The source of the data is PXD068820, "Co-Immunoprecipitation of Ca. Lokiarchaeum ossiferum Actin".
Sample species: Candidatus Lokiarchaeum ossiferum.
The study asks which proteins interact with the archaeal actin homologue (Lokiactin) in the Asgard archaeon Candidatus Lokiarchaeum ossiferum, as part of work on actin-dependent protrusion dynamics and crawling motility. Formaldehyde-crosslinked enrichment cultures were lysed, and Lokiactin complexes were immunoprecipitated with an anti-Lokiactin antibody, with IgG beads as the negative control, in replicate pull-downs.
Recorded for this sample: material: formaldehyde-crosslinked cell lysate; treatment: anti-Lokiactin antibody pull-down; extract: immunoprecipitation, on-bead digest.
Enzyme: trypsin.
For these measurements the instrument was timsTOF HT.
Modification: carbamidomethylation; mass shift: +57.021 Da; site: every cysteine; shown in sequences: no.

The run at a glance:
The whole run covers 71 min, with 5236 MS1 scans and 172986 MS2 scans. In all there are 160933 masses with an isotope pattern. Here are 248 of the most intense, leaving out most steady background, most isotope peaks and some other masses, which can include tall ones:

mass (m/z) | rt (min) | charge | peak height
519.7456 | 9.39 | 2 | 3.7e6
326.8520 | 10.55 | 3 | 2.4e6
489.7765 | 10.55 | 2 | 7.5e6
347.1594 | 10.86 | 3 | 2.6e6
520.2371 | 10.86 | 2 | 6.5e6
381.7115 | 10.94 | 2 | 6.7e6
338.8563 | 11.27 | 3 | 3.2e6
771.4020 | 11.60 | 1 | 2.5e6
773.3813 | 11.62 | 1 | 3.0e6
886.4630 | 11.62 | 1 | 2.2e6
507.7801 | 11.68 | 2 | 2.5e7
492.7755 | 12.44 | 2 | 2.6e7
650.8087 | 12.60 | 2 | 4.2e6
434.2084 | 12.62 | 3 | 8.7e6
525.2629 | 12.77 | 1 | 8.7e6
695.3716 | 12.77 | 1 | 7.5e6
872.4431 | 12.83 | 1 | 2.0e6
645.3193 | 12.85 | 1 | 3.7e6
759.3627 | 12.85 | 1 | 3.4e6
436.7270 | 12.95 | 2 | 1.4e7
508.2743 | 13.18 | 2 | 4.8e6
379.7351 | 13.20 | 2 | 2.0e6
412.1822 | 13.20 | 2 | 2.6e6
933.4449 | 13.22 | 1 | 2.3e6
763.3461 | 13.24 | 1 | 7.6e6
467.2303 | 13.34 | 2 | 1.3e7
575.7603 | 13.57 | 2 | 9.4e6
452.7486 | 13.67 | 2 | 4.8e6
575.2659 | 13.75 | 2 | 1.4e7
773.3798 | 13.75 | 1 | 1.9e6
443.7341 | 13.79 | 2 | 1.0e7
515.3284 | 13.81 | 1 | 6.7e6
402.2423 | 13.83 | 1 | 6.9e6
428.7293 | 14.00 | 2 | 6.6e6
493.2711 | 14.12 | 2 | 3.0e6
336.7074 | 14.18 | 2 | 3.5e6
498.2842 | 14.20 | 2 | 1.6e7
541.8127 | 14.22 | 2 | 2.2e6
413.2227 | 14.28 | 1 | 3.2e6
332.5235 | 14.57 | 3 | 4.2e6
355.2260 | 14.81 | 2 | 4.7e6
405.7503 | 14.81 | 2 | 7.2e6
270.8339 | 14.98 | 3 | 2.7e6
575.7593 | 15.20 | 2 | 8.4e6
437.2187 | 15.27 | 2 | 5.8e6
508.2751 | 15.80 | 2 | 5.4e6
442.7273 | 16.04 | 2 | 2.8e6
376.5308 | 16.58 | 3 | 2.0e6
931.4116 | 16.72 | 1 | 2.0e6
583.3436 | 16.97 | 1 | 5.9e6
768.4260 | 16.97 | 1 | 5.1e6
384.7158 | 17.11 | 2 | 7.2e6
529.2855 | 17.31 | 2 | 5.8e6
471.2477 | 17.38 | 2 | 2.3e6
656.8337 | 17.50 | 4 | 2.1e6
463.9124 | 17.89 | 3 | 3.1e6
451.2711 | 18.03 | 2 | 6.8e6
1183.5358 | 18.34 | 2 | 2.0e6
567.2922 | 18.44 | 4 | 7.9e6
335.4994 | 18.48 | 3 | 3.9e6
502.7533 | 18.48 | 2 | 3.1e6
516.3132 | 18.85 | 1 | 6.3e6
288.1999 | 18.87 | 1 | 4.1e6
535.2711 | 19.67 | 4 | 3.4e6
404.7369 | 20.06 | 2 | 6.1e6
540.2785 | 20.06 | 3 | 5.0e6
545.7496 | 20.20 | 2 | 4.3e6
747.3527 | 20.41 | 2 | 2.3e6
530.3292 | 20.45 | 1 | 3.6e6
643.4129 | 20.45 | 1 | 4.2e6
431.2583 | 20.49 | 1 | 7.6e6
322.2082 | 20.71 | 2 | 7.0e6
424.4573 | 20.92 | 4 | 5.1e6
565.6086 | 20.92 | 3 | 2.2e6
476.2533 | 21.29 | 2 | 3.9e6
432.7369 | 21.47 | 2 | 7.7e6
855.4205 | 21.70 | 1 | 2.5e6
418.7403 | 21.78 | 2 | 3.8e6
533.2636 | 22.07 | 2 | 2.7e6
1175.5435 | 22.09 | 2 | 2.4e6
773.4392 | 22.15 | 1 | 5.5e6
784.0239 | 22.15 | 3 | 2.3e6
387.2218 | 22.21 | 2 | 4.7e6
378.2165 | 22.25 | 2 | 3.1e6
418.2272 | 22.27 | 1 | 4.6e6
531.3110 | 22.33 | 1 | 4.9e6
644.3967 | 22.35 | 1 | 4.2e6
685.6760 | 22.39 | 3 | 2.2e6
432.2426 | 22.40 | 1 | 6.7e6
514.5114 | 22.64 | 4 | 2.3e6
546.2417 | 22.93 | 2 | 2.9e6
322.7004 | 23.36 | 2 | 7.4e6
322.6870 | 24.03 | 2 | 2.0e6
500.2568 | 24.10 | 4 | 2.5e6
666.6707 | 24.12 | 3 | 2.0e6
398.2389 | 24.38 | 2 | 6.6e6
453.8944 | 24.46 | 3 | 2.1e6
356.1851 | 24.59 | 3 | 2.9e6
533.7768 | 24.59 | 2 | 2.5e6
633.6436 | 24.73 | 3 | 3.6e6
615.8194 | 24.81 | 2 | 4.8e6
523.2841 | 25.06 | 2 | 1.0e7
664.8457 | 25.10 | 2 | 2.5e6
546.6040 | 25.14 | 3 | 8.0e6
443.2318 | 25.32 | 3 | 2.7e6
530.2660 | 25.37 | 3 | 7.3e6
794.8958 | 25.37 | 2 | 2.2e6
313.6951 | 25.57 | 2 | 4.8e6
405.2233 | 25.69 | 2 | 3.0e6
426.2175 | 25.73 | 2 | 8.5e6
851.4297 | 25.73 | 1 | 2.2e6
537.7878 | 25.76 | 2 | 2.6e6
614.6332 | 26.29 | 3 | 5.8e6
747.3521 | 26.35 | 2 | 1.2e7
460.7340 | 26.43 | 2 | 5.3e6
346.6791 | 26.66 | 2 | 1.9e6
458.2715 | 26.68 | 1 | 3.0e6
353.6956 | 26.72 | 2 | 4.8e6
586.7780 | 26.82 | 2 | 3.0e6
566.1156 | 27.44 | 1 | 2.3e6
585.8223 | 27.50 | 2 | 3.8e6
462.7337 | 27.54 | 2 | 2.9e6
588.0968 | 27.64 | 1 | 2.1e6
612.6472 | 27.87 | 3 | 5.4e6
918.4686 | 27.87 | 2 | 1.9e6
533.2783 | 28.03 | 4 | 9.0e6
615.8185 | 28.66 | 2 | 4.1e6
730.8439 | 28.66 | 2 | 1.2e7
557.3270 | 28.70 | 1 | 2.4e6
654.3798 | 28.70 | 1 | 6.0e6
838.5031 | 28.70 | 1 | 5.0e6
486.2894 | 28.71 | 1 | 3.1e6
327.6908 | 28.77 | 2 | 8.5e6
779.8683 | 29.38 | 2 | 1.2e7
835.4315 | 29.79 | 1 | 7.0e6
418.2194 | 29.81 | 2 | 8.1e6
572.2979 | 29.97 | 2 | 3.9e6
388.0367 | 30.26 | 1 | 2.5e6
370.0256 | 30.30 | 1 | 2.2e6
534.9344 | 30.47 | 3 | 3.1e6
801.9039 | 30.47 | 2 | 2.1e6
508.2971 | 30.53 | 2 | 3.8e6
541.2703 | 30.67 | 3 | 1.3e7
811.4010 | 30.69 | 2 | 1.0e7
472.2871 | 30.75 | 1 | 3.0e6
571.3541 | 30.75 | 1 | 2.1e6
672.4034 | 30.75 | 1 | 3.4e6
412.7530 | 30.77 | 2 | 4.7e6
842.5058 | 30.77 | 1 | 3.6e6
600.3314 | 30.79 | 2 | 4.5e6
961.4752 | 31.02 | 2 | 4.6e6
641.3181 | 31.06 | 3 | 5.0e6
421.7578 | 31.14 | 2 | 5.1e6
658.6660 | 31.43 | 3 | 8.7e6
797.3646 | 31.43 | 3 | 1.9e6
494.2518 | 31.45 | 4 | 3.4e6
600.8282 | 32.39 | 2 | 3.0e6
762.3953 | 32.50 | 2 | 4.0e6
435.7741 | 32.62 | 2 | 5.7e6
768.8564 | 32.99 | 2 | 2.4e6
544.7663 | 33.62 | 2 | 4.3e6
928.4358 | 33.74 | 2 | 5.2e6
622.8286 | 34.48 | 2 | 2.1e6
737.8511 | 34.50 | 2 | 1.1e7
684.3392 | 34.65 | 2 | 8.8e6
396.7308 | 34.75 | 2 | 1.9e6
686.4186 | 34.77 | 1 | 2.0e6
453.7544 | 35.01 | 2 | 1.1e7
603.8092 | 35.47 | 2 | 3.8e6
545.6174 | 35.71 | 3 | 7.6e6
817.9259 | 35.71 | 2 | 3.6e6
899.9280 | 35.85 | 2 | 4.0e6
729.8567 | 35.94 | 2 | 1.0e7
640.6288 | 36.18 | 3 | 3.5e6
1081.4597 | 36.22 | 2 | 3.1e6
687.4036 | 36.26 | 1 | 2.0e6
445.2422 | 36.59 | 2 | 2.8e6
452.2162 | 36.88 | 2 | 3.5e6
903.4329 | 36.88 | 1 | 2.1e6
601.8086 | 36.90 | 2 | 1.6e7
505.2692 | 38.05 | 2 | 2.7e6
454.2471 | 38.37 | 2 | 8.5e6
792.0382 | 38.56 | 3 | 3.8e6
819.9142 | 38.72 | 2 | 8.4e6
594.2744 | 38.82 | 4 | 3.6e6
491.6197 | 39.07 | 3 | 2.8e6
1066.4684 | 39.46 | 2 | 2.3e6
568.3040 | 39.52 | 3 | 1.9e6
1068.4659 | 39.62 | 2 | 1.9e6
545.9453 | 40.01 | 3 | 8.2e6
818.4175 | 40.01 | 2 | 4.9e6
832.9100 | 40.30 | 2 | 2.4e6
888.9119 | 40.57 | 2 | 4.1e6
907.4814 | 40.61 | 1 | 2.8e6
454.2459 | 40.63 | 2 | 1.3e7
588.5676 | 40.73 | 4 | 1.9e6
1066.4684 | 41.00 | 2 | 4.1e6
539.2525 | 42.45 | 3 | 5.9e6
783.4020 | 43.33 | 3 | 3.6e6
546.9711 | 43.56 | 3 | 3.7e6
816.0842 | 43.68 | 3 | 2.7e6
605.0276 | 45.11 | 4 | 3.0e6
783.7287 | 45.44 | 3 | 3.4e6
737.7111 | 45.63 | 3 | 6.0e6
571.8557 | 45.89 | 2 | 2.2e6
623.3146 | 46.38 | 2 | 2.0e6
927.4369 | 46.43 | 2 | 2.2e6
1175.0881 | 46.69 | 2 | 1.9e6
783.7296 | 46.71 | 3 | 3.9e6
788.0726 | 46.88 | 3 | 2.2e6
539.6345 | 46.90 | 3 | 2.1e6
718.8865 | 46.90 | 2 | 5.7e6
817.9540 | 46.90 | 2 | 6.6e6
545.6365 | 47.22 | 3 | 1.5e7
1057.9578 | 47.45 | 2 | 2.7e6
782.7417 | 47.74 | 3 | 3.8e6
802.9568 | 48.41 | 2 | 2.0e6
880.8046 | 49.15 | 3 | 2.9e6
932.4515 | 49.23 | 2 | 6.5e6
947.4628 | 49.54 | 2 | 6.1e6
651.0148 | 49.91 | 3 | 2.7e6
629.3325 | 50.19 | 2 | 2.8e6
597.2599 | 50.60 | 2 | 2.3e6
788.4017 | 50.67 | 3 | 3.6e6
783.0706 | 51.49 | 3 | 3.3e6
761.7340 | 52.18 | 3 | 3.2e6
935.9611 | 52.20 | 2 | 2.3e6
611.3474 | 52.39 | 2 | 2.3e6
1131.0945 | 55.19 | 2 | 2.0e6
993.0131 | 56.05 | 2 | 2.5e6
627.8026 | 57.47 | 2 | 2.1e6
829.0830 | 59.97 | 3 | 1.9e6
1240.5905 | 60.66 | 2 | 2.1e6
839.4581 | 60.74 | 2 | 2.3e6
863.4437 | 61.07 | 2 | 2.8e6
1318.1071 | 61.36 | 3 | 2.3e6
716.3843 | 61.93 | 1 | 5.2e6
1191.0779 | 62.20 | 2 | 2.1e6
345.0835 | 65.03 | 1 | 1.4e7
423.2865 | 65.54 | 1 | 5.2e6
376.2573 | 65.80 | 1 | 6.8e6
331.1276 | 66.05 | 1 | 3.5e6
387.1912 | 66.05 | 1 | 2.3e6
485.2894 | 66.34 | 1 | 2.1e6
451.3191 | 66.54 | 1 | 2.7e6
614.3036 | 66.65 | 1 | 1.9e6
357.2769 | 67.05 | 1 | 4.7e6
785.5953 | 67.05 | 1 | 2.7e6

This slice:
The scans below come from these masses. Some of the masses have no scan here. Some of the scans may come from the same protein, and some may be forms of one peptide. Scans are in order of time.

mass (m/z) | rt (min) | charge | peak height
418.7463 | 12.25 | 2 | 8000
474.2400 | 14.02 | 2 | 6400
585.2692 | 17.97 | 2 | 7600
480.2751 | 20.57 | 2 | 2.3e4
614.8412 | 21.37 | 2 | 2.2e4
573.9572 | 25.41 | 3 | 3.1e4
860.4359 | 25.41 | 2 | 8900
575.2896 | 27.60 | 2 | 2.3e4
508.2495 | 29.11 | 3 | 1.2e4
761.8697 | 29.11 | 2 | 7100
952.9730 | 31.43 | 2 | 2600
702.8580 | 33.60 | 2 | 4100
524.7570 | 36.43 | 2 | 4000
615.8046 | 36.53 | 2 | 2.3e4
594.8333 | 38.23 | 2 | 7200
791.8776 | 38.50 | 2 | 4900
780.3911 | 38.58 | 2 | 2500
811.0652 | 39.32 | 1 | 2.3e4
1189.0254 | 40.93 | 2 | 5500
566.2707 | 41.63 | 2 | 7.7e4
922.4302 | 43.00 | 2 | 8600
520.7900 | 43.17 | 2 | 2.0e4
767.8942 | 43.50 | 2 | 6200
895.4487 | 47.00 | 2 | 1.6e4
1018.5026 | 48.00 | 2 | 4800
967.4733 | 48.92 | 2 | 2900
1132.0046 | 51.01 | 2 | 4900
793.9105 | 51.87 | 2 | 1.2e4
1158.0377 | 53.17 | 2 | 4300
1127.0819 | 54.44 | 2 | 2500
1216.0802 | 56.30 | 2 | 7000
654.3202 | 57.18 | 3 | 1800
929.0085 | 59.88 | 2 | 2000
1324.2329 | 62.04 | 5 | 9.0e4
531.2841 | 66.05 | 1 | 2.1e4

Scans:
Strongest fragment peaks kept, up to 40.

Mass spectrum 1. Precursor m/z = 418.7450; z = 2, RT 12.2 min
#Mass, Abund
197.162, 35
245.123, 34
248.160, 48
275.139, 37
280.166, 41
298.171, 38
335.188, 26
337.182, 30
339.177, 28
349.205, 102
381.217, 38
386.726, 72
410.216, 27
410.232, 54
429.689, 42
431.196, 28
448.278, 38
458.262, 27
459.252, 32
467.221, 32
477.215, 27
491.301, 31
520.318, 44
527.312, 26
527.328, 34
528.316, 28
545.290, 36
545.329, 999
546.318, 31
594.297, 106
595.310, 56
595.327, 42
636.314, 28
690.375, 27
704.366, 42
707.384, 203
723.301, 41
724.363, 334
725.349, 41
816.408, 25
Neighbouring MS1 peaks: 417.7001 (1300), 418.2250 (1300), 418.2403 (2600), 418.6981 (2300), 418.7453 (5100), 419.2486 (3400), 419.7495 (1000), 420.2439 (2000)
Ion assignments: 248.160 -> y_2; 275.139 -> b_2-NH3; 337.182 -> b_6-NH3²⁺; 349.205 -> y_3; 410.232 -> p-NH3²⁺; 448.278 -> y_4; 527.312 -> y_5-H2O; 545.329 -> y_5; 690.375 -> b_6
Best candidate: YKPVTTK
Est. probability: 0.98

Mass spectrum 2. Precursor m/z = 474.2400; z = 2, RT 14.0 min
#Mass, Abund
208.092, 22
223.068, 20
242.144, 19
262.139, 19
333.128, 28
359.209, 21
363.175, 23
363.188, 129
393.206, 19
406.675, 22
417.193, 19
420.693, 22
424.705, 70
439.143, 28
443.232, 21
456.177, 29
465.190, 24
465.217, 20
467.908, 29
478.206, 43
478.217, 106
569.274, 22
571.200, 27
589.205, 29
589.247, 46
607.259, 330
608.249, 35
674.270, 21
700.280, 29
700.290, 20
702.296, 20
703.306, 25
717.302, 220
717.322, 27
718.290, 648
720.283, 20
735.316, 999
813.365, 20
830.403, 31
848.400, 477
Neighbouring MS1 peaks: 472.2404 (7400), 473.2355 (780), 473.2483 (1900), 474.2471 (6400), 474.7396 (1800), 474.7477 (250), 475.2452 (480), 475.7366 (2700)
Ion assignments: 262.139 -> y_2; 363.188 -> y_3; 424.705 -> y_7²⁺; 478.217 -> y_4; 589.247 -> y_5-H2O; 607.259 -> y_5; 717.302 -> y_6-H2O; 718.290 -> y_6-NH3; 735.316 -> y_6; 848.400 -> y_7
Best candidate: VLQEDTDK
Est. probability: 0.99

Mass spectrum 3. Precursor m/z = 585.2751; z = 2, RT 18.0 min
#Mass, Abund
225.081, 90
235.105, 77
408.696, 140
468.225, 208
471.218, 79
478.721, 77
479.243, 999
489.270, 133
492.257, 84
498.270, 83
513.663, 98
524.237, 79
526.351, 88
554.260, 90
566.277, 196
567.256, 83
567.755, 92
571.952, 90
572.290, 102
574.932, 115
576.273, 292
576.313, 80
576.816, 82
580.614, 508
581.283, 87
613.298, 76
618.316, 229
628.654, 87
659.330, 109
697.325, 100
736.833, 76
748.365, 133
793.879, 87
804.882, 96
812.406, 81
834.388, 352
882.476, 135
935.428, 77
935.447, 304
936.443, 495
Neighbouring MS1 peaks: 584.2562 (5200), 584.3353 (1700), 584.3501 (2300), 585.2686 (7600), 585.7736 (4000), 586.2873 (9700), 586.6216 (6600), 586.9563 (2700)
Ion assignments: 235.105 -> b_2; 408.696 -> y_7-H2O²⁺; 468.225 -> y_8²⁺; 489.270 -> y_4; 576.273 -> p-H2O²⁺; 618.316 -> y_5; 834.388 -> y_7; 935.447 -> y_8
Best candidate: AYTSEEVQSR
Est. probability: 0.90

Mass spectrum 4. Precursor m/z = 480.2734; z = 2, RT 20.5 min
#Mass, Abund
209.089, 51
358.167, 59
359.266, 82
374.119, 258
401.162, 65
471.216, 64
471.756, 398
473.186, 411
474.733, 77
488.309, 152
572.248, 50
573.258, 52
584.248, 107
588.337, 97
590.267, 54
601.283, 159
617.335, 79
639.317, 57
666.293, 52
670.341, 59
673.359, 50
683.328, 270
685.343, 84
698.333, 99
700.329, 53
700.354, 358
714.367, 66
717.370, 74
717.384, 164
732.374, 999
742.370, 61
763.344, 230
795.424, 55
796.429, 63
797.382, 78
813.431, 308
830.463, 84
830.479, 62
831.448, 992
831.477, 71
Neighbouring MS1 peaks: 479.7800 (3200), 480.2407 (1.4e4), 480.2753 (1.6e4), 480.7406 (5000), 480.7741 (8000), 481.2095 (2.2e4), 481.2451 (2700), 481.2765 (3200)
Ion assignments: 359.266 -> y_3; 374.119 -> DEE internal; 471.756 -> p-NH3²⁺; 473.186 -> VDEE internal; 488.309 -> y_4; 584.248 -> b_5-NH3; 601.283 -> b_5; 683.328 -> b_6-NH3; 700.354 -> b_6; 714.367 -> y_6-H2O; 732.374 -> y_6; 795.424 -> b_7-H2O; 813.431 -> b_7; 831.448 -> y_7
Best candidate: KVDEEVLK
Est. probability: 0.99

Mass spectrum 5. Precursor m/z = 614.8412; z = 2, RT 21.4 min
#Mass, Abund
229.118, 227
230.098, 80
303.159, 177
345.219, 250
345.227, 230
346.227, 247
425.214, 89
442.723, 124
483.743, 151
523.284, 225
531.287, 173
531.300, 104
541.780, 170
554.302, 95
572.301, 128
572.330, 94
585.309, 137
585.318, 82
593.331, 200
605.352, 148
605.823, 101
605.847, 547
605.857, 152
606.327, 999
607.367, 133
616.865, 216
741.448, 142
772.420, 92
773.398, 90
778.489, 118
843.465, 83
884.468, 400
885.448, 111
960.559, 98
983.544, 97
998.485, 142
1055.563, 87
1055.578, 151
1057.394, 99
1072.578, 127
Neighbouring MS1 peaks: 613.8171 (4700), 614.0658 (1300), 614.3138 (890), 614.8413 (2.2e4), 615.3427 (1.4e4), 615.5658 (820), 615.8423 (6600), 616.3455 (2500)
Ion assignments: 345.227 -> y_3; 531.287 -> y_5; 585.309 -> b_5; 605.847 -> p-H2O²⁺; 606.327 -> p-NH3²⁺; 772.420 -> y_7; 843.465 -> y_8; 884.468 -> b_8; 983.544 -> b_9; 1055.563 -> y_10-NH3; 1072.578 -> y_10
Best candidate: RTQAQIADVAR
Est. probability: 0.99

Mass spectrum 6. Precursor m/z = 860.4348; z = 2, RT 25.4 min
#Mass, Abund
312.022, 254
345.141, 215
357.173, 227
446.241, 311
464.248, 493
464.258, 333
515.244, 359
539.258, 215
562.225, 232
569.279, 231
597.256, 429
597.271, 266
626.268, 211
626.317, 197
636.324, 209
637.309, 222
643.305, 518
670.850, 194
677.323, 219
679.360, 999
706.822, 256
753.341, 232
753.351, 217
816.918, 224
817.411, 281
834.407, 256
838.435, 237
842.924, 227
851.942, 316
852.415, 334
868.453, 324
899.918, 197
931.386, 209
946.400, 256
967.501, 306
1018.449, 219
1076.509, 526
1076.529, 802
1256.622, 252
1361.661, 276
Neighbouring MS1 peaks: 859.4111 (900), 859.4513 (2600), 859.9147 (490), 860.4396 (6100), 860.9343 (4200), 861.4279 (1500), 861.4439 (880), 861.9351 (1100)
Ion assignments: 345.141 -> b_4-H2O; 446.241 -> y_4-H2O; 464.248 -> y_4; 569.279 -> b_12-H2O²⁺; 597.256 -> b_6; 670.850 -> y_13-NH3²⁺; 677.323 -> b_14²⁺; 679.360 -> y_13²⁺; 753.351 -> b_8; 816.918 -> y_16²⁺; 834.407 -> b_9-H2O; 852.415 -> b_9; 868.453 -> y_8; 967.501 -> y_9; 1256.622 -> b_13
Best candidate: SSSTPHGVVTTTTPYGK
Est. probability: 0.90

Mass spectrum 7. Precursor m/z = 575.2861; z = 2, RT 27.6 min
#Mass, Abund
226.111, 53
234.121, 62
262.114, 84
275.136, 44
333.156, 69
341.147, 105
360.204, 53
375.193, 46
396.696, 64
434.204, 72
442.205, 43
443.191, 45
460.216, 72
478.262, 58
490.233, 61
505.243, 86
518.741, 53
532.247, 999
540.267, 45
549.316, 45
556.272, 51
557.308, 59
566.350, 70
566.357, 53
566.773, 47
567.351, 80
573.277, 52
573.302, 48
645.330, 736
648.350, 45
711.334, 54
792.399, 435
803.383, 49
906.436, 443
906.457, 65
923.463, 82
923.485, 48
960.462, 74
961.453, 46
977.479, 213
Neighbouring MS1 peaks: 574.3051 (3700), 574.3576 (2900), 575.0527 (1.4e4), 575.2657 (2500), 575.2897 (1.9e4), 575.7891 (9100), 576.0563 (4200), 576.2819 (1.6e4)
Ion assignments: 333.156 -> ANF internal; 341.147 -> b_4-NH3; 360.204 -> y_3; 396.696 -> y_7²⁺; 434.204 -> TANF internal; 505.243 -> b_5; 532.247 -> y_5; 566.773 -> p-NH3²⁺; 645.330 -> y_6; 792.399 -> y_7; 906.436 -> y_8; 960.462 -> y_9-NH3; 977.479 -> y_9
Best candidate: ATANFIGDQGR
Est. probability: 0.99

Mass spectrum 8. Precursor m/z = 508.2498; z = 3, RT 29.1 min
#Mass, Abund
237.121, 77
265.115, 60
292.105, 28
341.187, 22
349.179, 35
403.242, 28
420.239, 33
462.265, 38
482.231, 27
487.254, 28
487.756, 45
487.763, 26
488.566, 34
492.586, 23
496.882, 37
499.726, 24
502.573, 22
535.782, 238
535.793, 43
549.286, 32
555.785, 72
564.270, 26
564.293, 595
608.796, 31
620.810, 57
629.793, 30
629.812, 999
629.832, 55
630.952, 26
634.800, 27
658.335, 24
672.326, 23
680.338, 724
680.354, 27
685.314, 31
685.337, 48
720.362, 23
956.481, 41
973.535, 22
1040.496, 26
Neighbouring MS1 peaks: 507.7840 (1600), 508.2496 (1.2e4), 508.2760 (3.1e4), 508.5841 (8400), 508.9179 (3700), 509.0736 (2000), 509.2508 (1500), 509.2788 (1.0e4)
Ion assignments: 237.121 -> a_2; 265.115 -> b_2; 349.179 -> y_3; 462.265 -> y_4; 487.254 -> y_8²⁺; 502.573 -> p-NH3³⁺; 535.782 -> y_9²⁺; 555.785 -> y_10-NH3²⁺; 564.293 -> y_10²⁺; 620.810 -> y_11-H2O²⁺; 629.812 -> y_11²⁺; 680.338 -> y_12²⁺; 720.362 -> y_6; 956.481 -> y_8-NH3
Best candidate: YTMGPPREELSSR
Est. probability: 0.99

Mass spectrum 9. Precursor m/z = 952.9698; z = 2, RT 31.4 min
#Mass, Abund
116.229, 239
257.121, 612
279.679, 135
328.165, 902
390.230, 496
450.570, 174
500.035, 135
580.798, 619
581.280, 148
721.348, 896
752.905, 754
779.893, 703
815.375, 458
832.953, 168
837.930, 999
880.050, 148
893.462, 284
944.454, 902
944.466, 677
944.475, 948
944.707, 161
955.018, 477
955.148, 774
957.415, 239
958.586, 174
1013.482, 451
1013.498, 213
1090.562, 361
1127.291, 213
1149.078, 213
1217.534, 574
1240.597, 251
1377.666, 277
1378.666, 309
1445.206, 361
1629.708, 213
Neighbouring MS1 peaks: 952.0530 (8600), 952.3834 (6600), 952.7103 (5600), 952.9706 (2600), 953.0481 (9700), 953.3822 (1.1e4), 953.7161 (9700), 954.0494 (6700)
Ion assignments: 257.121 -> b_3; 328.165 -> b_4; 580.798 -> b_12-NH3²⁺; 721.348 -> b_14²⁺; 815.375 -> y_7; 944.454 -> p-NH3²⁺; 1013.482 -> y_9; 1090.562 -> b_11; 1240.597 -> y_11; 1377.666 -> y_12; 1378.666 -> y_12 isotope
Best candidate: NAAALSHNIPTSYTSETK
Est. probability: 0.90

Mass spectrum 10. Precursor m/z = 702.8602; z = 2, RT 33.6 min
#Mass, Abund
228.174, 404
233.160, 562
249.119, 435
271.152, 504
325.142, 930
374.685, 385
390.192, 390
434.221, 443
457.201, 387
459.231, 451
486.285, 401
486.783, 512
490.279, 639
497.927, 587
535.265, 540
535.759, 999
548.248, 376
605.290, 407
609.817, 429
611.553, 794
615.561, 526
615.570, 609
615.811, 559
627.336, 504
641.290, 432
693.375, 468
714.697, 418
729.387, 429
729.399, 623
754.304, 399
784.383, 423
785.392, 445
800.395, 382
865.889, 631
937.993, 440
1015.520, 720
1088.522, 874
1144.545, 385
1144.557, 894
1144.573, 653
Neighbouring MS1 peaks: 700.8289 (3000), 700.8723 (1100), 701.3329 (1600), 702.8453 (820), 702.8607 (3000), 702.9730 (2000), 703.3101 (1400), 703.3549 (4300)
Ion assignments: 233.160 -> a_2; 459.231 -> b_4-H2O; 605.290 -> b_5; 729.387 -> y_6; 1015.520 -> y_9; 1144.557 -> y_10
Best candidate: IFESQANETPLR
Est. probability: 0.90

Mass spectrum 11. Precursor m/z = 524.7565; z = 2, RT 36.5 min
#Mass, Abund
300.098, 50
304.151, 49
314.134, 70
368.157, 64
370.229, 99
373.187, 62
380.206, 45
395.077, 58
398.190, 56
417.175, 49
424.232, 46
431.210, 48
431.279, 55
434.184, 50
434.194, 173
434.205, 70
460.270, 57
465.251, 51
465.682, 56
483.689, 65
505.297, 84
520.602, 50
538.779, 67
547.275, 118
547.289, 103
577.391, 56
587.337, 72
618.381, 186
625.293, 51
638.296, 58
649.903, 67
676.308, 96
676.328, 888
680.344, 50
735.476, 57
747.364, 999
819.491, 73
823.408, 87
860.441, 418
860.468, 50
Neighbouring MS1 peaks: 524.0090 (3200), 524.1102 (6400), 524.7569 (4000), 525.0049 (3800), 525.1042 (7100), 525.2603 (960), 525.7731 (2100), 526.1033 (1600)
Ion assignments: 373.187 -> b_4; 417.175 -> y_4-NH3; 434.194 -> y_4; 547.289 -> y_5; 676.328 -> y_6; 747.364 -> y_7; 860.441 -> y_8
Best candidate: GMLAEISGDR
Est. probability: 0.99

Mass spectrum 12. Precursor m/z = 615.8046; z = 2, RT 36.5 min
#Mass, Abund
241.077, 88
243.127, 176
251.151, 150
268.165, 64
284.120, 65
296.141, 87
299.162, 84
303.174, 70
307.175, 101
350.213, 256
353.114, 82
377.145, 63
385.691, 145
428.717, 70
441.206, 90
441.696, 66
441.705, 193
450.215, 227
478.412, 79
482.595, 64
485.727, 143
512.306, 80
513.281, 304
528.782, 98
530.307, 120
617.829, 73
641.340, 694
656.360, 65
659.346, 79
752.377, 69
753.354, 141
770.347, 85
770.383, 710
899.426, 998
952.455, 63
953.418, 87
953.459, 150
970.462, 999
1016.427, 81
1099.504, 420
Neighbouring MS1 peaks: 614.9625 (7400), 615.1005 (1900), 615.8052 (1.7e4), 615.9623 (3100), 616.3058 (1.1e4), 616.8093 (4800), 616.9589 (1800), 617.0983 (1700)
Ion assignments: 251.151 -> b_2; 385.691 -> b_6²⁺; 441.206 -> b_7-H2O²⁺; 441.705 -> b_7-NH3²⁺; 450.215 -> b_7²⁺; 513.281 -> b_4; 641.340 -> b_5; 752.377 -> b_6-H2O; 753.354 -> b_6-NH3; 770.383 -> b_6; 899.426 -> b_7; 952.455 -> b_8-H2O; 970.462 -> b_8; 1099.504 -> b_9
Best candidate: HLVYQEEAEL
Est. probability: 0.99

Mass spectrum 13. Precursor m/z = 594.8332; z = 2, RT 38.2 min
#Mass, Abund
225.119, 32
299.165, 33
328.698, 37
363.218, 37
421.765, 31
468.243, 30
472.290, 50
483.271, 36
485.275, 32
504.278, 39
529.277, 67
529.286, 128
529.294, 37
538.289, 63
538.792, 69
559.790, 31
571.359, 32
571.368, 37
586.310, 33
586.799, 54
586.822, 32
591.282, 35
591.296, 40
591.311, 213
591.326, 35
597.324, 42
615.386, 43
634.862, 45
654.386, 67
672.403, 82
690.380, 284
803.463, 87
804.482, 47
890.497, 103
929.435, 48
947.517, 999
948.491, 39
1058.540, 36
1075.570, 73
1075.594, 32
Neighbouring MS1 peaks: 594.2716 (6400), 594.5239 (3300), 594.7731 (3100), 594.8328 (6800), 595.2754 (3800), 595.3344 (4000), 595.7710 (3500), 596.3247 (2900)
Ion assignments: 504.278 -> y_4; 529.286 -> y_10-H2O²⁺; 538.289 -> y_10²⁺; 538.792 -> y_10²⁺ isotope; 591.311 -> y_5; 690.380 -> y_6; 803.463 -> y_7; 890.497 -> y_8; 947.517 -> y_9; 1058.540 -> y_10-NH3; 1075.570 -> y_10
Best candidate: IQGSLVSSLER
Est. probability: 0.99

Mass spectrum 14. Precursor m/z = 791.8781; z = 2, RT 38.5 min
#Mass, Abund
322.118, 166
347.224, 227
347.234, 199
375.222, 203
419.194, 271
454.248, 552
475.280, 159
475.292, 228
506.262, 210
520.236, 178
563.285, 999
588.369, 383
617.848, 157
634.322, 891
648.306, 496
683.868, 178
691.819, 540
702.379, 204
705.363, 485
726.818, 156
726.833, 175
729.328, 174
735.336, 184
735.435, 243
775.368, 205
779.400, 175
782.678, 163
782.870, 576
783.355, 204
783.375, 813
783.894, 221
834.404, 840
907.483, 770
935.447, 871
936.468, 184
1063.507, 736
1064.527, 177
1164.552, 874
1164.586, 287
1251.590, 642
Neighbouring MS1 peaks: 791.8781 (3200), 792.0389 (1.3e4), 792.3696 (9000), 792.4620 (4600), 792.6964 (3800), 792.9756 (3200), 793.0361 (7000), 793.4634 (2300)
Ion assignments: 375.222 -> y_3; 419.194 -> b_4; 506.262 -> y_4; 520.236 -> b_5; 563.285 -> y_5; 634.322 -> y_6; 648.306 -> b_6; 691.819 -> y_13²⁺; 705.363 -> y_7; 726.818 -> y_14-NH3²⁺; 735.336 -> y_14²⁺; 782.870 -> p-H2O²⁺; 783.355 -> p-NH3²⁺; 783.375 -> p-H2O²⁺ isotope; 834.404 -> y_8; 935.447 -> y_9; 1063.507 -> y_10; 1164.552 -> y_11; 1251.590 -> y_12
Best candidate: LSMSTQTEAAGMLDK
Est. probability: 0.99

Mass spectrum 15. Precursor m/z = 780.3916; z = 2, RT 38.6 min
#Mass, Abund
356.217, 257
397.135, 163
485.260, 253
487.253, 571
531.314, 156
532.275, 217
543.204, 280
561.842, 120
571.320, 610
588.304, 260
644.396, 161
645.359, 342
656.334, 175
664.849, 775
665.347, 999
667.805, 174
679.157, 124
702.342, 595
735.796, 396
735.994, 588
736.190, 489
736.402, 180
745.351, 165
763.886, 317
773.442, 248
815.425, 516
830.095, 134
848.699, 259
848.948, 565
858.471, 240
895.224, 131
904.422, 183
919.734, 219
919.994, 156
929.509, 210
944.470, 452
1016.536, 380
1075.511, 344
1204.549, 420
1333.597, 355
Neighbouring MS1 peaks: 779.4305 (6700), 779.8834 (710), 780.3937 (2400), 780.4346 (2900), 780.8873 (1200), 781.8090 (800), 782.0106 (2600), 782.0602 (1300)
Ion assignments: 356.217 -> b_3; 485.260 -> b_4; 487.253 -> y_4; 588.304 -> y_5; 702.342 -> y_6; 745.351 -> b_6; 815.425 -> y_7; 944.470 -> y_8; 1075.511 -> y_9; 1204.549 -> y_10; 1333.597 -> y_11
Best candidate: LIEEMELNTPNEK
Est. probability: 0.99

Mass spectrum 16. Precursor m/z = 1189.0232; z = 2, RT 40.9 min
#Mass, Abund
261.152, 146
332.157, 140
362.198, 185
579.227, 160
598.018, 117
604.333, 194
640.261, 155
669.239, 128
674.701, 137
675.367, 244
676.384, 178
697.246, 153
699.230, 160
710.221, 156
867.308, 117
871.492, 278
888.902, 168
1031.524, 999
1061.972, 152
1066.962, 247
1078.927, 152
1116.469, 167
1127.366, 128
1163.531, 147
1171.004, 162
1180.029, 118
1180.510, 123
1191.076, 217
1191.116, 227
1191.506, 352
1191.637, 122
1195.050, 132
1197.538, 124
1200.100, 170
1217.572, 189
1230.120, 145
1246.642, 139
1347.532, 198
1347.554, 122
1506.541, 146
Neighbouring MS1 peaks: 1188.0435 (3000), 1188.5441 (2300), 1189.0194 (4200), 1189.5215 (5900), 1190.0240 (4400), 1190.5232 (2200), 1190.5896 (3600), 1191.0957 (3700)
Ion assignments: 261.152 -> y_3; 362.198 -> y_4; 604.333 -> y_6; 675.367 -> y_7; 697.246 -> b_5; 867.308 -> b_7-H2O; 871.492 -> y_9; 1031.524 -> y_10; 1180.029 -> p-H2O²⁺; 1180.510 -> p-NH3²⁺; 1506.541 -> b_12
Best candidate: VCYNCSTCSTICPVALETGGK
Est. probability: 0.90

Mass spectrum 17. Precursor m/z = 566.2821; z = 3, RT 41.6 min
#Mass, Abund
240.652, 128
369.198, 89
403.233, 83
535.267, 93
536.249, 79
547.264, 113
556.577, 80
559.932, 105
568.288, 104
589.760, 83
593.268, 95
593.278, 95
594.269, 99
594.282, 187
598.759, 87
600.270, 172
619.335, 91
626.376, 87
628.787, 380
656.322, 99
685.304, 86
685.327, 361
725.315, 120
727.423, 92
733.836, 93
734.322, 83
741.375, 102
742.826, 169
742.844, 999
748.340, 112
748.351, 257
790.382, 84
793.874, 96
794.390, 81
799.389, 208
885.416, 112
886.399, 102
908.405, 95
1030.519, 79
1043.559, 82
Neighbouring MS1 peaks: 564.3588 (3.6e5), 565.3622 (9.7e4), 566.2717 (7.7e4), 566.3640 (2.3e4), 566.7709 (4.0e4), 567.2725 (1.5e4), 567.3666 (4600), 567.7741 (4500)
Ion assignments: 403.233 -> y_3; 536.249 -> y_8²⁺; 593.268 -> y_9²⁺; 628.787 -> y_10²⁺; 685.327 -> y_11²⁺; 733.836 -> y_12-H2O²⁺; 734.322 -> y_12-NH3²⁺; 742.844 -> y_12²⁺; 748.351 -> y_6; 790.382 -> y_13-H2O²⁺; 799.389 -> y_13²⁺; 885.416 -> y_7
Best candidate: VLDLANWHSEEEVR
Est. probability: 0.99

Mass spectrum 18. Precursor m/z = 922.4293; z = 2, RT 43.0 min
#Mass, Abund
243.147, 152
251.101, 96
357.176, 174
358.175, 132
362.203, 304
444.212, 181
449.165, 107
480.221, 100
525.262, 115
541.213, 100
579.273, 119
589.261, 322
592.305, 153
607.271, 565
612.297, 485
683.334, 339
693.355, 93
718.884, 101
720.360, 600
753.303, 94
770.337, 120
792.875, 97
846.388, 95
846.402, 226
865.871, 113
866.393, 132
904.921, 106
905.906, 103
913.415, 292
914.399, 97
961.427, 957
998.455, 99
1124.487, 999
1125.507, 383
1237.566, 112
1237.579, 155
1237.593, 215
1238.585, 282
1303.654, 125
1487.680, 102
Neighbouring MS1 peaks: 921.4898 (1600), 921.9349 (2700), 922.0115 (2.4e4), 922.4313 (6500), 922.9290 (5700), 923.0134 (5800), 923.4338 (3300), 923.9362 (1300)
Ion assignments: 251.101 -> SY internal; 357.176 -> b_3; 362.203 -> y_3; 444.212 -> b_4; 525.262 -> y_4; 579.273 -> a_5; 589.261 -> b_5-H2O; 607.271 -> b_5; 612.297 -> y_5; 683.334 -> y_6; 720.360 -> b_6; 846.402 -> y_7; 865.871 -> y_14²⁺; 866.393 -> b_7-NH3; 913.415 -> p-H2O²⁺; 961.427 -> y_8; 998.455 -> b_8; 1124.487 -> y_9; 1237.579 -> y_10; 1487.680 -> y_12
Best candidate: IQDSYLYDYASYSQK
Est. probability: 0.99

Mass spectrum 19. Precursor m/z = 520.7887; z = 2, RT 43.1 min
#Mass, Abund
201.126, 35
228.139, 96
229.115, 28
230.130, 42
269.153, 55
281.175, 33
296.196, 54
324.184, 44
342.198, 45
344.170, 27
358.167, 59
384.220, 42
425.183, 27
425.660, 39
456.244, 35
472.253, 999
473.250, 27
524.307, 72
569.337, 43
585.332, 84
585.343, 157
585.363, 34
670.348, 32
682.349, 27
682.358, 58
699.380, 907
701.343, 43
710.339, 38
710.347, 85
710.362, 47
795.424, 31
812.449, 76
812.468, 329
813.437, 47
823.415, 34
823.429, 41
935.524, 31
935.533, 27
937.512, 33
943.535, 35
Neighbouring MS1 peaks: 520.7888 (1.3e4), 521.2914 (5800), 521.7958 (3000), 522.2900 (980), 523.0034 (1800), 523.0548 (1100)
Ion assignments: 201.126 -> a_2; 229.115 -> b_2; 342.198 -> b_3; 358.167 -> y_3-NH3; 456.244 -> b_4; 472.253 -> y_4; 569.337 -> b_5; 585.332 -> y_5; 682.349 -> y_6-NH3; 699.380 -> y_6; 795.424 -> b_7; 812.468 -> y_7
Best candidate: DLINIPEAR
Est. probability: 0.99

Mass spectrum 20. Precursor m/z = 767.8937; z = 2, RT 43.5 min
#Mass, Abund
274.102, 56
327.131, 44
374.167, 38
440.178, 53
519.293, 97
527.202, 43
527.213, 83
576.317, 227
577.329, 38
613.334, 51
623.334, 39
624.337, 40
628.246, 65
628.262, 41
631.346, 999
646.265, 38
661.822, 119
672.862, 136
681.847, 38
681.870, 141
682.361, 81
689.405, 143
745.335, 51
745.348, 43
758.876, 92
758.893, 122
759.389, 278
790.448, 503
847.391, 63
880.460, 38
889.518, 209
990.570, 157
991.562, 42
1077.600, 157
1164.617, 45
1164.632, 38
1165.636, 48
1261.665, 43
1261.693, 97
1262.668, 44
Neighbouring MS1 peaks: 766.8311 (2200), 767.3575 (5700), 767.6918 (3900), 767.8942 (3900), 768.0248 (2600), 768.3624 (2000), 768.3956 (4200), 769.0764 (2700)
Ion assignments: 274.102 -> b_3; 440.178 -> b_5-H2O; 519.293 -> y_4; 527.213 -> b_6-H2O; 576.317 -> y_5; 628.262 -> b_7-H2O; 631.346 -> y_12²⁺; 646.265 -> b_7; 672.862 -> y_13-H2O²⁺; 681.870 -> y_13²⁺; 689.405 -> y_6; 745.335 -> b_8; 758.893 -> p-H2O²⁺; 759.389 -> p-NH3²⁺; 790.448 -> y_7; 889.518 -> y_8; 990.570 -> y_9; 1077.600 -> y_10; 1164.632 -> y_11; 1165.636 -> y_11 isotope; 1261.693 -> y_12
Best candidate: GDTPSSTVTLGCLVK
Est. probability: 0.99

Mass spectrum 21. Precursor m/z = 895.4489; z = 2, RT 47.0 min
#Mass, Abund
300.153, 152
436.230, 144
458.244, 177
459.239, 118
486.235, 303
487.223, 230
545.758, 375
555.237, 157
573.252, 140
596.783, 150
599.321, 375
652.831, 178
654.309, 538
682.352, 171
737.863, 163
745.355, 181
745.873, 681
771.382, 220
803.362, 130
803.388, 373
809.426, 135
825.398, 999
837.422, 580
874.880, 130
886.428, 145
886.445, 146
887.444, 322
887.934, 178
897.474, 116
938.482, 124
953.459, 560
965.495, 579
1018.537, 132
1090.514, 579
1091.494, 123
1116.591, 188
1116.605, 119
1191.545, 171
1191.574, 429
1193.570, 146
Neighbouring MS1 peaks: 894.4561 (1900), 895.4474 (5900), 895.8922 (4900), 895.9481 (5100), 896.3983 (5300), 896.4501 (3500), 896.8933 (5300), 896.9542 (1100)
Ion assignments: 300.153 -> GIE internal; 555.237 -> b_5-H2O; 573.252 -> b_5; 599.321 -> y_12-H2O²⁺; 654.309 -> b_6-H2O; 771.382 -> b_7; 837.422 -> y_16²⁺; 1116.591 -> y_11
Best candidate: NEEISVVSDGIEGLQAK selected as M+2
Est. probability: 0.45
Alternative assignments: another sequence or form, 0.55

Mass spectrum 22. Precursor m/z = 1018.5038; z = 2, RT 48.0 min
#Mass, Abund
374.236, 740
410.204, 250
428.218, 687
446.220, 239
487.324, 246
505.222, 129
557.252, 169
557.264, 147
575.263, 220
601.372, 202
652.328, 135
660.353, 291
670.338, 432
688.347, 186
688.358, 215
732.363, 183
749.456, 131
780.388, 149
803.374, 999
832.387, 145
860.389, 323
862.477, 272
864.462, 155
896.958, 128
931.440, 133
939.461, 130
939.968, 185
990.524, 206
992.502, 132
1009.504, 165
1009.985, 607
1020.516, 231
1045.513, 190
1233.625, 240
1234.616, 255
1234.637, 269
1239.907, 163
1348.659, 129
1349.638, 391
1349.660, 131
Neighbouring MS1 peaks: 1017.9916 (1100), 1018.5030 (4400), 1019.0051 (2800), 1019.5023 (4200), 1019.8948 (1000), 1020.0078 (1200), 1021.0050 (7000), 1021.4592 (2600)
Ion assignments: 374.236 -> y_3; 428.218 -> b_5-H2O; 446.220 -> b_5; 487.324 -> y_4; 557.252 -> b_6-H2O; 575.263 -> b_6; 601.372 -> y_5; 660.353 -> a_7; 670.338 -> b_7-H2O; 688.347 -> b_7; 803.374 -> b_8; 860.389 -> b_9; 862.477 -> y_7; 931.440 -> b_10; 939.461 -> y_17²⁺; 939.968 -> y_17²⁺ isotope; 990.524 -> y_8; 1009.504 -> p-H2O²⁺; 1009.985 -> p-NH3²⁺; 1233.625 -> y_11; 1234.637 -> y_11 isotope; 1348.659 -> y_12; 1349.660 -> y_12 isotope
Best candidate: SASSIELDGADQNFNINIK
Est. probability: 0.99

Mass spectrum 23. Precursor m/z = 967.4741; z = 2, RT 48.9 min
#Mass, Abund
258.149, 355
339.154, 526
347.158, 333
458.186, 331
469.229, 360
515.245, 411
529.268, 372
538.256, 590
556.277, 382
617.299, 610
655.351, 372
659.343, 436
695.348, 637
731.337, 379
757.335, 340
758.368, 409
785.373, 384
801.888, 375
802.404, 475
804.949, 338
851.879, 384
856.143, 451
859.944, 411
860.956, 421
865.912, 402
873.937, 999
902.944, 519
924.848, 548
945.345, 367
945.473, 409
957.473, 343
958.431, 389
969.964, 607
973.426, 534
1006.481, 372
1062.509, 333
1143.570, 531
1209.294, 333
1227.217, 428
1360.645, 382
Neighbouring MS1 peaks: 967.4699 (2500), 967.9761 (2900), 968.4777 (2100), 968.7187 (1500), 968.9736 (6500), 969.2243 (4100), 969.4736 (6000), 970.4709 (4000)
Ion assignments: 258.149 -> y_2-NH3; 347.158 -> b_4; 556.277 -> b_6-H2O; 758.368 -> b_8; 785.373 -> y_13-H2O²⁺; 1360.645 -> y_11
Best candidate: STTGLNPSDDPQIWFQK
Est. probability: 0.60
Alternative assignments: another sequence or form, 0.40

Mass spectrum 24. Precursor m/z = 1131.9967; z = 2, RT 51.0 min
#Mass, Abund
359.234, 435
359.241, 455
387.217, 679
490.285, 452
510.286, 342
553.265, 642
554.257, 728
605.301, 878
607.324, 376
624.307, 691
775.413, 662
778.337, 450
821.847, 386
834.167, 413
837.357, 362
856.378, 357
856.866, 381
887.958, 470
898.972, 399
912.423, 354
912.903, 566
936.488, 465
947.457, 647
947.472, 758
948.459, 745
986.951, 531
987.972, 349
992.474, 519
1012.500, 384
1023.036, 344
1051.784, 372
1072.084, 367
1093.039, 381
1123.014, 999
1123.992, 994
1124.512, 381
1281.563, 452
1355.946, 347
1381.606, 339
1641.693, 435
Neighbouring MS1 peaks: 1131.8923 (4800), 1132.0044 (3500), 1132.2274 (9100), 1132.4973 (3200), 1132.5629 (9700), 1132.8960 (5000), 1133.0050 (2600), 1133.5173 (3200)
Ion assignments: 359.241 -> y_3; 490.285 -> y_4; 553.265 -> b_4; 605.301 -> y_5; 624.307 -> b_5; 775.413 -> y_7; 778.337 -> b_7-NH3; 912.423 -> y_17²⁺; 992.474 -> y_9; 1123.014 -> p-H2O²⁺; 1381.606 -> y_12; 1641.693 -> b_15-NH3
Best candidate: EYFLAGNSTCQGCGLDMALR
Est. probability: 0.90

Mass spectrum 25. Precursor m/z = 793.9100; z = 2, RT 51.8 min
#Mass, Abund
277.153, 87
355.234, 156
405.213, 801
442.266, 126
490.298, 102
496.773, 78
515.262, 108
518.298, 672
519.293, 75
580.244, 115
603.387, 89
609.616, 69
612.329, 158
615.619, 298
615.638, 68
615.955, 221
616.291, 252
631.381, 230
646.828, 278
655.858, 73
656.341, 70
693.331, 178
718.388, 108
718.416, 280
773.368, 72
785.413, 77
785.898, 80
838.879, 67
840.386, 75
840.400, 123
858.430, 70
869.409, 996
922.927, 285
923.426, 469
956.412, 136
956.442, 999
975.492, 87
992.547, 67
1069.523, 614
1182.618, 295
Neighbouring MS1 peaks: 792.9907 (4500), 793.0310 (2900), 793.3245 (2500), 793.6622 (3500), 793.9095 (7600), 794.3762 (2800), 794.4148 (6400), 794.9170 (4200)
Ion assignments: 277.153 -> b_2; 355.234 -> IQI internal; 405.213 -> b_3; 442.266 -> QILS internal; 518.298 -> b_4; 603.387 -> a_5; 612.329 -> y_5; 631.381 -> b_5; 646.828 -> y_11-H2O²⁺; 718.416 -> b_6; 869.409 -> y_7; 956.442 -> y_8; 975.492 -> b_8; 1069.523 -> y_9; 1182.618 -> y_10
Best candidate: YIQILSPCPPGWR
Est. probability: 0.99

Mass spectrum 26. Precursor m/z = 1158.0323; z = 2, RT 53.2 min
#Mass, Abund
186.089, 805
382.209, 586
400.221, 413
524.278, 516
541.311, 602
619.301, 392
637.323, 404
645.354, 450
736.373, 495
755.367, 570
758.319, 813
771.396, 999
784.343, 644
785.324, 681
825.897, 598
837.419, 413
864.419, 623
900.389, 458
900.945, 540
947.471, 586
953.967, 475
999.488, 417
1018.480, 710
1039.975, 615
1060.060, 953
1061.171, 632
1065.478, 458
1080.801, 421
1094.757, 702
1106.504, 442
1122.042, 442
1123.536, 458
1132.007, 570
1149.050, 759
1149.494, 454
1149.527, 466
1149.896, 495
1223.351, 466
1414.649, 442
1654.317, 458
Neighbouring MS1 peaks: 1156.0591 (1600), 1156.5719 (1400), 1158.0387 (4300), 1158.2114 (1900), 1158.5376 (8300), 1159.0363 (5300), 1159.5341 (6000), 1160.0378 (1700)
Ion assignments: 186.089 -> b_2; 524.278 -> b_5-NH3; 771.396 -> b_7; 784.343 -> y_7; 999.488 -> b_9; 1065.478 -> y_19²⁺; 1149.527 -> p-NH3²⁺; 1414.649 -> b_13-H2O
Best candidate: ANELITEEVNGMMVSSNDFSK
Est. probability: 0.60
Alternative assignments: another sequence or form, 0.40

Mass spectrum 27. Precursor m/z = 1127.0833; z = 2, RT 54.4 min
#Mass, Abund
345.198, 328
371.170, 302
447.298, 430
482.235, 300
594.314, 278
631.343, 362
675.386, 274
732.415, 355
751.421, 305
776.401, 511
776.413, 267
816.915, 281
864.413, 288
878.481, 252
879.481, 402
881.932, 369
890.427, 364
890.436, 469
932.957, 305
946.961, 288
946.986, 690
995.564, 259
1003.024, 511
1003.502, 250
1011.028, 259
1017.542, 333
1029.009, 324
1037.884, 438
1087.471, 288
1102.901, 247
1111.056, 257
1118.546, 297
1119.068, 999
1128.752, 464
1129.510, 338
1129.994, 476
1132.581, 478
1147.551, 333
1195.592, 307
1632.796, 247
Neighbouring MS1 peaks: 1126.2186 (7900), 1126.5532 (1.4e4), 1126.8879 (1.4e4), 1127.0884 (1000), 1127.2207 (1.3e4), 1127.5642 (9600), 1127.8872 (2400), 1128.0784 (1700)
Ion assignments: 732.415 -> b_6-H2O; 776.413 -> y_7; 878.481 -> b_7; 1003.024 -> y_17²⁺; 1017.542 -> y_9; 1118.546 -> p-NH3²⁺; 1132.581 -> y_10
Best candidate: FTLLFQQNEDLQTENTALK
Est. probability: 0.90

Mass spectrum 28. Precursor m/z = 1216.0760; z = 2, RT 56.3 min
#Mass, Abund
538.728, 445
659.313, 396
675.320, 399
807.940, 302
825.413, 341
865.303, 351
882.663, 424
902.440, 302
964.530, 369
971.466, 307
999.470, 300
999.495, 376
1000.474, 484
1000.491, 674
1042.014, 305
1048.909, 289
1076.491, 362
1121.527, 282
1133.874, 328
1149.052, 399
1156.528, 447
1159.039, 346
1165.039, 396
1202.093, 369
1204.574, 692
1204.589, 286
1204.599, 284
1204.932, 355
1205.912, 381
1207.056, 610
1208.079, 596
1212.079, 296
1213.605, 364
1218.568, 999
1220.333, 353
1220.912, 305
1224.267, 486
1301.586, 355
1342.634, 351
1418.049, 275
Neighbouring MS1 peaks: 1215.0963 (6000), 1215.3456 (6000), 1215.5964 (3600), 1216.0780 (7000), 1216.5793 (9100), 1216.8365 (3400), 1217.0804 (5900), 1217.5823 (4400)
Ion assignments: 902.440 -> y_7; 999.495 -> y_8; 1207.056 -> p-H2O²⁺
Best candidate: EQQNAFNEILNMPNLNEEQR
Est. probability: 0.40
Alternative assignments: another sequence or form, 0.60

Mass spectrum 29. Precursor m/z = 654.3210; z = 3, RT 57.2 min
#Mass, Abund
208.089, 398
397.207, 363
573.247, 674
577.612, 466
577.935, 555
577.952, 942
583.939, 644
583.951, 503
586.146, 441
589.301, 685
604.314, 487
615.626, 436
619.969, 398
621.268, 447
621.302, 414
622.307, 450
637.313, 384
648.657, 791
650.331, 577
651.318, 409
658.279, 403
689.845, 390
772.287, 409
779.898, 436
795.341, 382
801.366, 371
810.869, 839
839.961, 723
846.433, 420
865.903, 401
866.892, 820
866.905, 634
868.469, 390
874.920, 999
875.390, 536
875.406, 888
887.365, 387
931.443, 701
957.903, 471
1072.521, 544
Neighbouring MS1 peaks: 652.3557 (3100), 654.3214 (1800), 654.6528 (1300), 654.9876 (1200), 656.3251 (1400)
Ion assignments: 589.301 -> y_4; 621.302 -> y_14³⁺; 648.657 -> p-NH3³⁺; 651.318 -> b_10²⁺; 801.366 -> b_7; 810.869 -> y_12²⁺; 846.433 -> y_6; 865.903 -> y_13-H2O²⁺; 874.920 -> y_13²⁺; 931.443 -> y_14²⁺
Best candidate: VLQEDTDKWWAWIDR
Est. probability: 0.99

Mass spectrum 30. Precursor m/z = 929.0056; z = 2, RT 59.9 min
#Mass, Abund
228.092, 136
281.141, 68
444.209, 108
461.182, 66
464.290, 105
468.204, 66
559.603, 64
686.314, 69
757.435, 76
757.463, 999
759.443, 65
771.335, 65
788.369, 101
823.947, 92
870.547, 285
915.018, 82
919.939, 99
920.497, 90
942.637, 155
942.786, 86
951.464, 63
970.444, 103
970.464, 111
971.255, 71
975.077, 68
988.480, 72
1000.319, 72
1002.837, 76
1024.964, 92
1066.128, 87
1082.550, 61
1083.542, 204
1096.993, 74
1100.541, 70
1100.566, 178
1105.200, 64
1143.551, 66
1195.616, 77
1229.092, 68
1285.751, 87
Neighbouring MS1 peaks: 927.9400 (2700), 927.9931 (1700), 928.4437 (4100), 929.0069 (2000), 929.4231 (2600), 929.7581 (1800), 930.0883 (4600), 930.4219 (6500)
Ion assignments: 444.209 -> b_4; 464.290 -> y_4; 686.314 -> b_6; 757.463 -> y_7; 870.547 -> y_8; 920.497 -> p-NH3²⁺; 970.444 -> b_9-NH3; 1082.550 -> b_10-H2O; 1083.542 -> b_10-NH3; 1100.566 -> b_10; 1285.751 -> y_12
Best candidate: SNELQNTSIIPPVFLGK
Est. probability: 0.90

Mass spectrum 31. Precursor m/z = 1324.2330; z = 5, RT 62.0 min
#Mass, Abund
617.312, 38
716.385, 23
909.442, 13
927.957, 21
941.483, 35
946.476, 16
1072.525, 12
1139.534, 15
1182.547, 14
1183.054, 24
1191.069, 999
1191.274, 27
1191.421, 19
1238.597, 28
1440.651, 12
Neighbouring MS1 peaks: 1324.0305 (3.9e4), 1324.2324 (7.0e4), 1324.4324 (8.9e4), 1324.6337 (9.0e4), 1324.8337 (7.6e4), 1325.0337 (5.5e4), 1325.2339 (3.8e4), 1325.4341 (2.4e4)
Ion assignments: -
Best candidate: unidentified

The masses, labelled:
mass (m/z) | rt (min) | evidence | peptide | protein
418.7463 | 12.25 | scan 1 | YKPVTTK | Transcription initiation factor IIB (A0ABY6HR68)
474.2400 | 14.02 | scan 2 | VLQEDTDK | Pyruvate synthase subunit PorB (A0ABY6HTD5)
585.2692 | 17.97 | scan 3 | AYTSEEVQSR | Transcription initiation factor IIB (A0ABY6HR68)
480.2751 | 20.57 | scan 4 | KVDEEVLK | Pyruvate synthase subunit PorB (A0ABY6HTD5)
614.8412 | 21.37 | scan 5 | RTQAQIADVAR | Transcription initiation factor IIB (A0ABY6HR68)
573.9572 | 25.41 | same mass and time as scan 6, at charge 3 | SSSTPHGVVTTTTPYGK | Pyruvate synthase subunit PorB (A0ABY6HTD5)
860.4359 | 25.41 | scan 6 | SSSTPHGVVTTTTPYGK | Pyruvate synthase subunit PorB (A0ABY6HTD5)
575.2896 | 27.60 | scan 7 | ATANFIGDQGR | dolichyl-phosphooligosaccharide-protein glycotransferase (A0ABY6HV96)
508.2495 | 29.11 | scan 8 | YTMGPPREELSSR | -
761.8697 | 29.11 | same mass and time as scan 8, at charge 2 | YTMGPPREELSSR | -
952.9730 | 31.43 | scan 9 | NAAALSHNIPTSYTSETK | 4Fe-4S ferredoxin-type domain-containing protein (A0ABY6HV20)
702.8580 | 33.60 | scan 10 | IFESQANETPLR | Serine/threonine specific protein phosphatases domain-containing protein (A0ABY6HT89)
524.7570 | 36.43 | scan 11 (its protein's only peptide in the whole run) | GMLAEISGDR | Histidine kinase N-terminal 7TM region domain-containing protein (A0ABY6HU69) (rests on one peptide)
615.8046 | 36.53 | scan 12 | HLVYQEEAEL | Pyruvate synthase subunit PorB (A0ABY6HTD5)
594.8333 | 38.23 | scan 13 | IQGSLVSSLER | Transcription initiation factor IIB (A0ABY6HR68)
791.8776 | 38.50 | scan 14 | LSMSTQTEAAGMLDK | Transcription initiation factor IIB (A0ABY6HR68)
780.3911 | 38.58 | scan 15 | LIEEMELNTPNEK | Uncharacterized protein (A0ABY6HPG4)
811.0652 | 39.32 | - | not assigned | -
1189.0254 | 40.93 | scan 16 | VCYNCSTCSTICPVALETGGK | 4Fe-4S ferredoxin-type domain-containing protein (A0ABY6HV20)
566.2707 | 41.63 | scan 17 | VLDLANWHSEEEVR | Serine/threonine specific protein phosphatases domain-containing protein (A0ABY6HT89)
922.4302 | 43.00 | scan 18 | IQDSYLYDYASYSQK | dolichyl-phosphooligosaccharide-protein glycotransferase (A0ABY6HV96)
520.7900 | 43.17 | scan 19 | DLINIPEAR | Pyruvate synthase subunit PorB (A0ABY6HTD5)
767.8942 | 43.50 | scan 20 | GDTPSSTVTLGCLVK | -
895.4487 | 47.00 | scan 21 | NEEISVVSDGIEGLQAK selected as M+2 (only a guess) | Uncharacterized protein (A0ABY6HPG4), if the peptide is right
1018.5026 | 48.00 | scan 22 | SASSIELDGADQNFNINIK | dolichyl-phosphooligosaccharide-protein glycotransferase (A0ABY6HV96)
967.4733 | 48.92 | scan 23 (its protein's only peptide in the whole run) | STTGLNPSDDPQIWFQK (uncertain) | Phosphohistidine phosphatase SixA (A0ABY6HQ90), if the peptide is right (rests on one peptide)
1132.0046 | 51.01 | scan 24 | EYFLAGNSTCQGCGLDMALR | Pyruvate synthase subunit PorB (A0ABY6HTD5)
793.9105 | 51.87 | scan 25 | YIQILSPCPPGWR | Pyruvate synthase subunit PorB (A0ABY6HTD5)
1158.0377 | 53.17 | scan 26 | ANELITEEVNGMMVSSNDFSK (uncertain) | Serine/threonine specific protein phosphatases domain-containing protein (A0ABY6HT89), if the peptide is right
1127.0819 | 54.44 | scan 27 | FTLLFQQNEDLQTENTALK | Uncharacterized protein (A0ABY6HPG4)
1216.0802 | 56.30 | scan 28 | EQQNAFNEILNMPNLNEEQR (only a guess) | -
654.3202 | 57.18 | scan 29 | VLQEDTDKWWAWIDR | Pyruvate synthase subunit PorB (A0ABY6HTD5)
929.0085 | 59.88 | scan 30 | SNELQNTSIIPPVFLGK | Bifunctional protein GlmU (A0ABY6I0T9)
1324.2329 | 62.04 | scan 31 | not assigned | -
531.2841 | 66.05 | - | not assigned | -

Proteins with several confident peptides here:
- Scans 1, 3, 5, 13 and 14: 5 peptides of Transcription initiation factor IIB (NEF87_002283, A0ABY6HR68). These scans cover residues 52-61, 103-113, 211-217, 229-243 and 275-285 of its 302 residues.
- Scans 2, 4, 6, 12, 19, 24, 25 and 29: 8 peptides of Pyruvate synthase subunit PorB (NEF87_002422, A0ABY6HTD5). These scans cover residues 8-16, 18-37, 146-162, 207-219 and 280-312 of its 312 residues.
- Scans 7, 18 and 22: 3 peptides of dolichyl-phosphooligosaccharide-protein glycotransferase (NEF87_003538, A0ABY6HV96). These scans cover residues 816-826, 852-870 and 956-970 of its 1313 residues.
- Scans 9 and 16: 2 peptides of 4Fe-4S ferredoxin-type domain-containing protein (NEF87_003526, A0ABY6HV20). These scans cover residues 31-51 and 105-122 of its 185 residues.
- Scans 10 and 17: 2 peptides of Serine/threonine specific protein phosphatases domain-containing protein (NEF87_003019, A0ABY6HT89). These scans cover residues 555-568 and 703-714 of its 998 residues. Scan 26 may belong here too.
- Scans 15 and 27: 2 peptides of Uncharacterized protein (NEF87_000716, A0ABY6HPG4). These scans cover residues 116-128 and 232-250 of its 300 residues. Scan 21 may belong here too.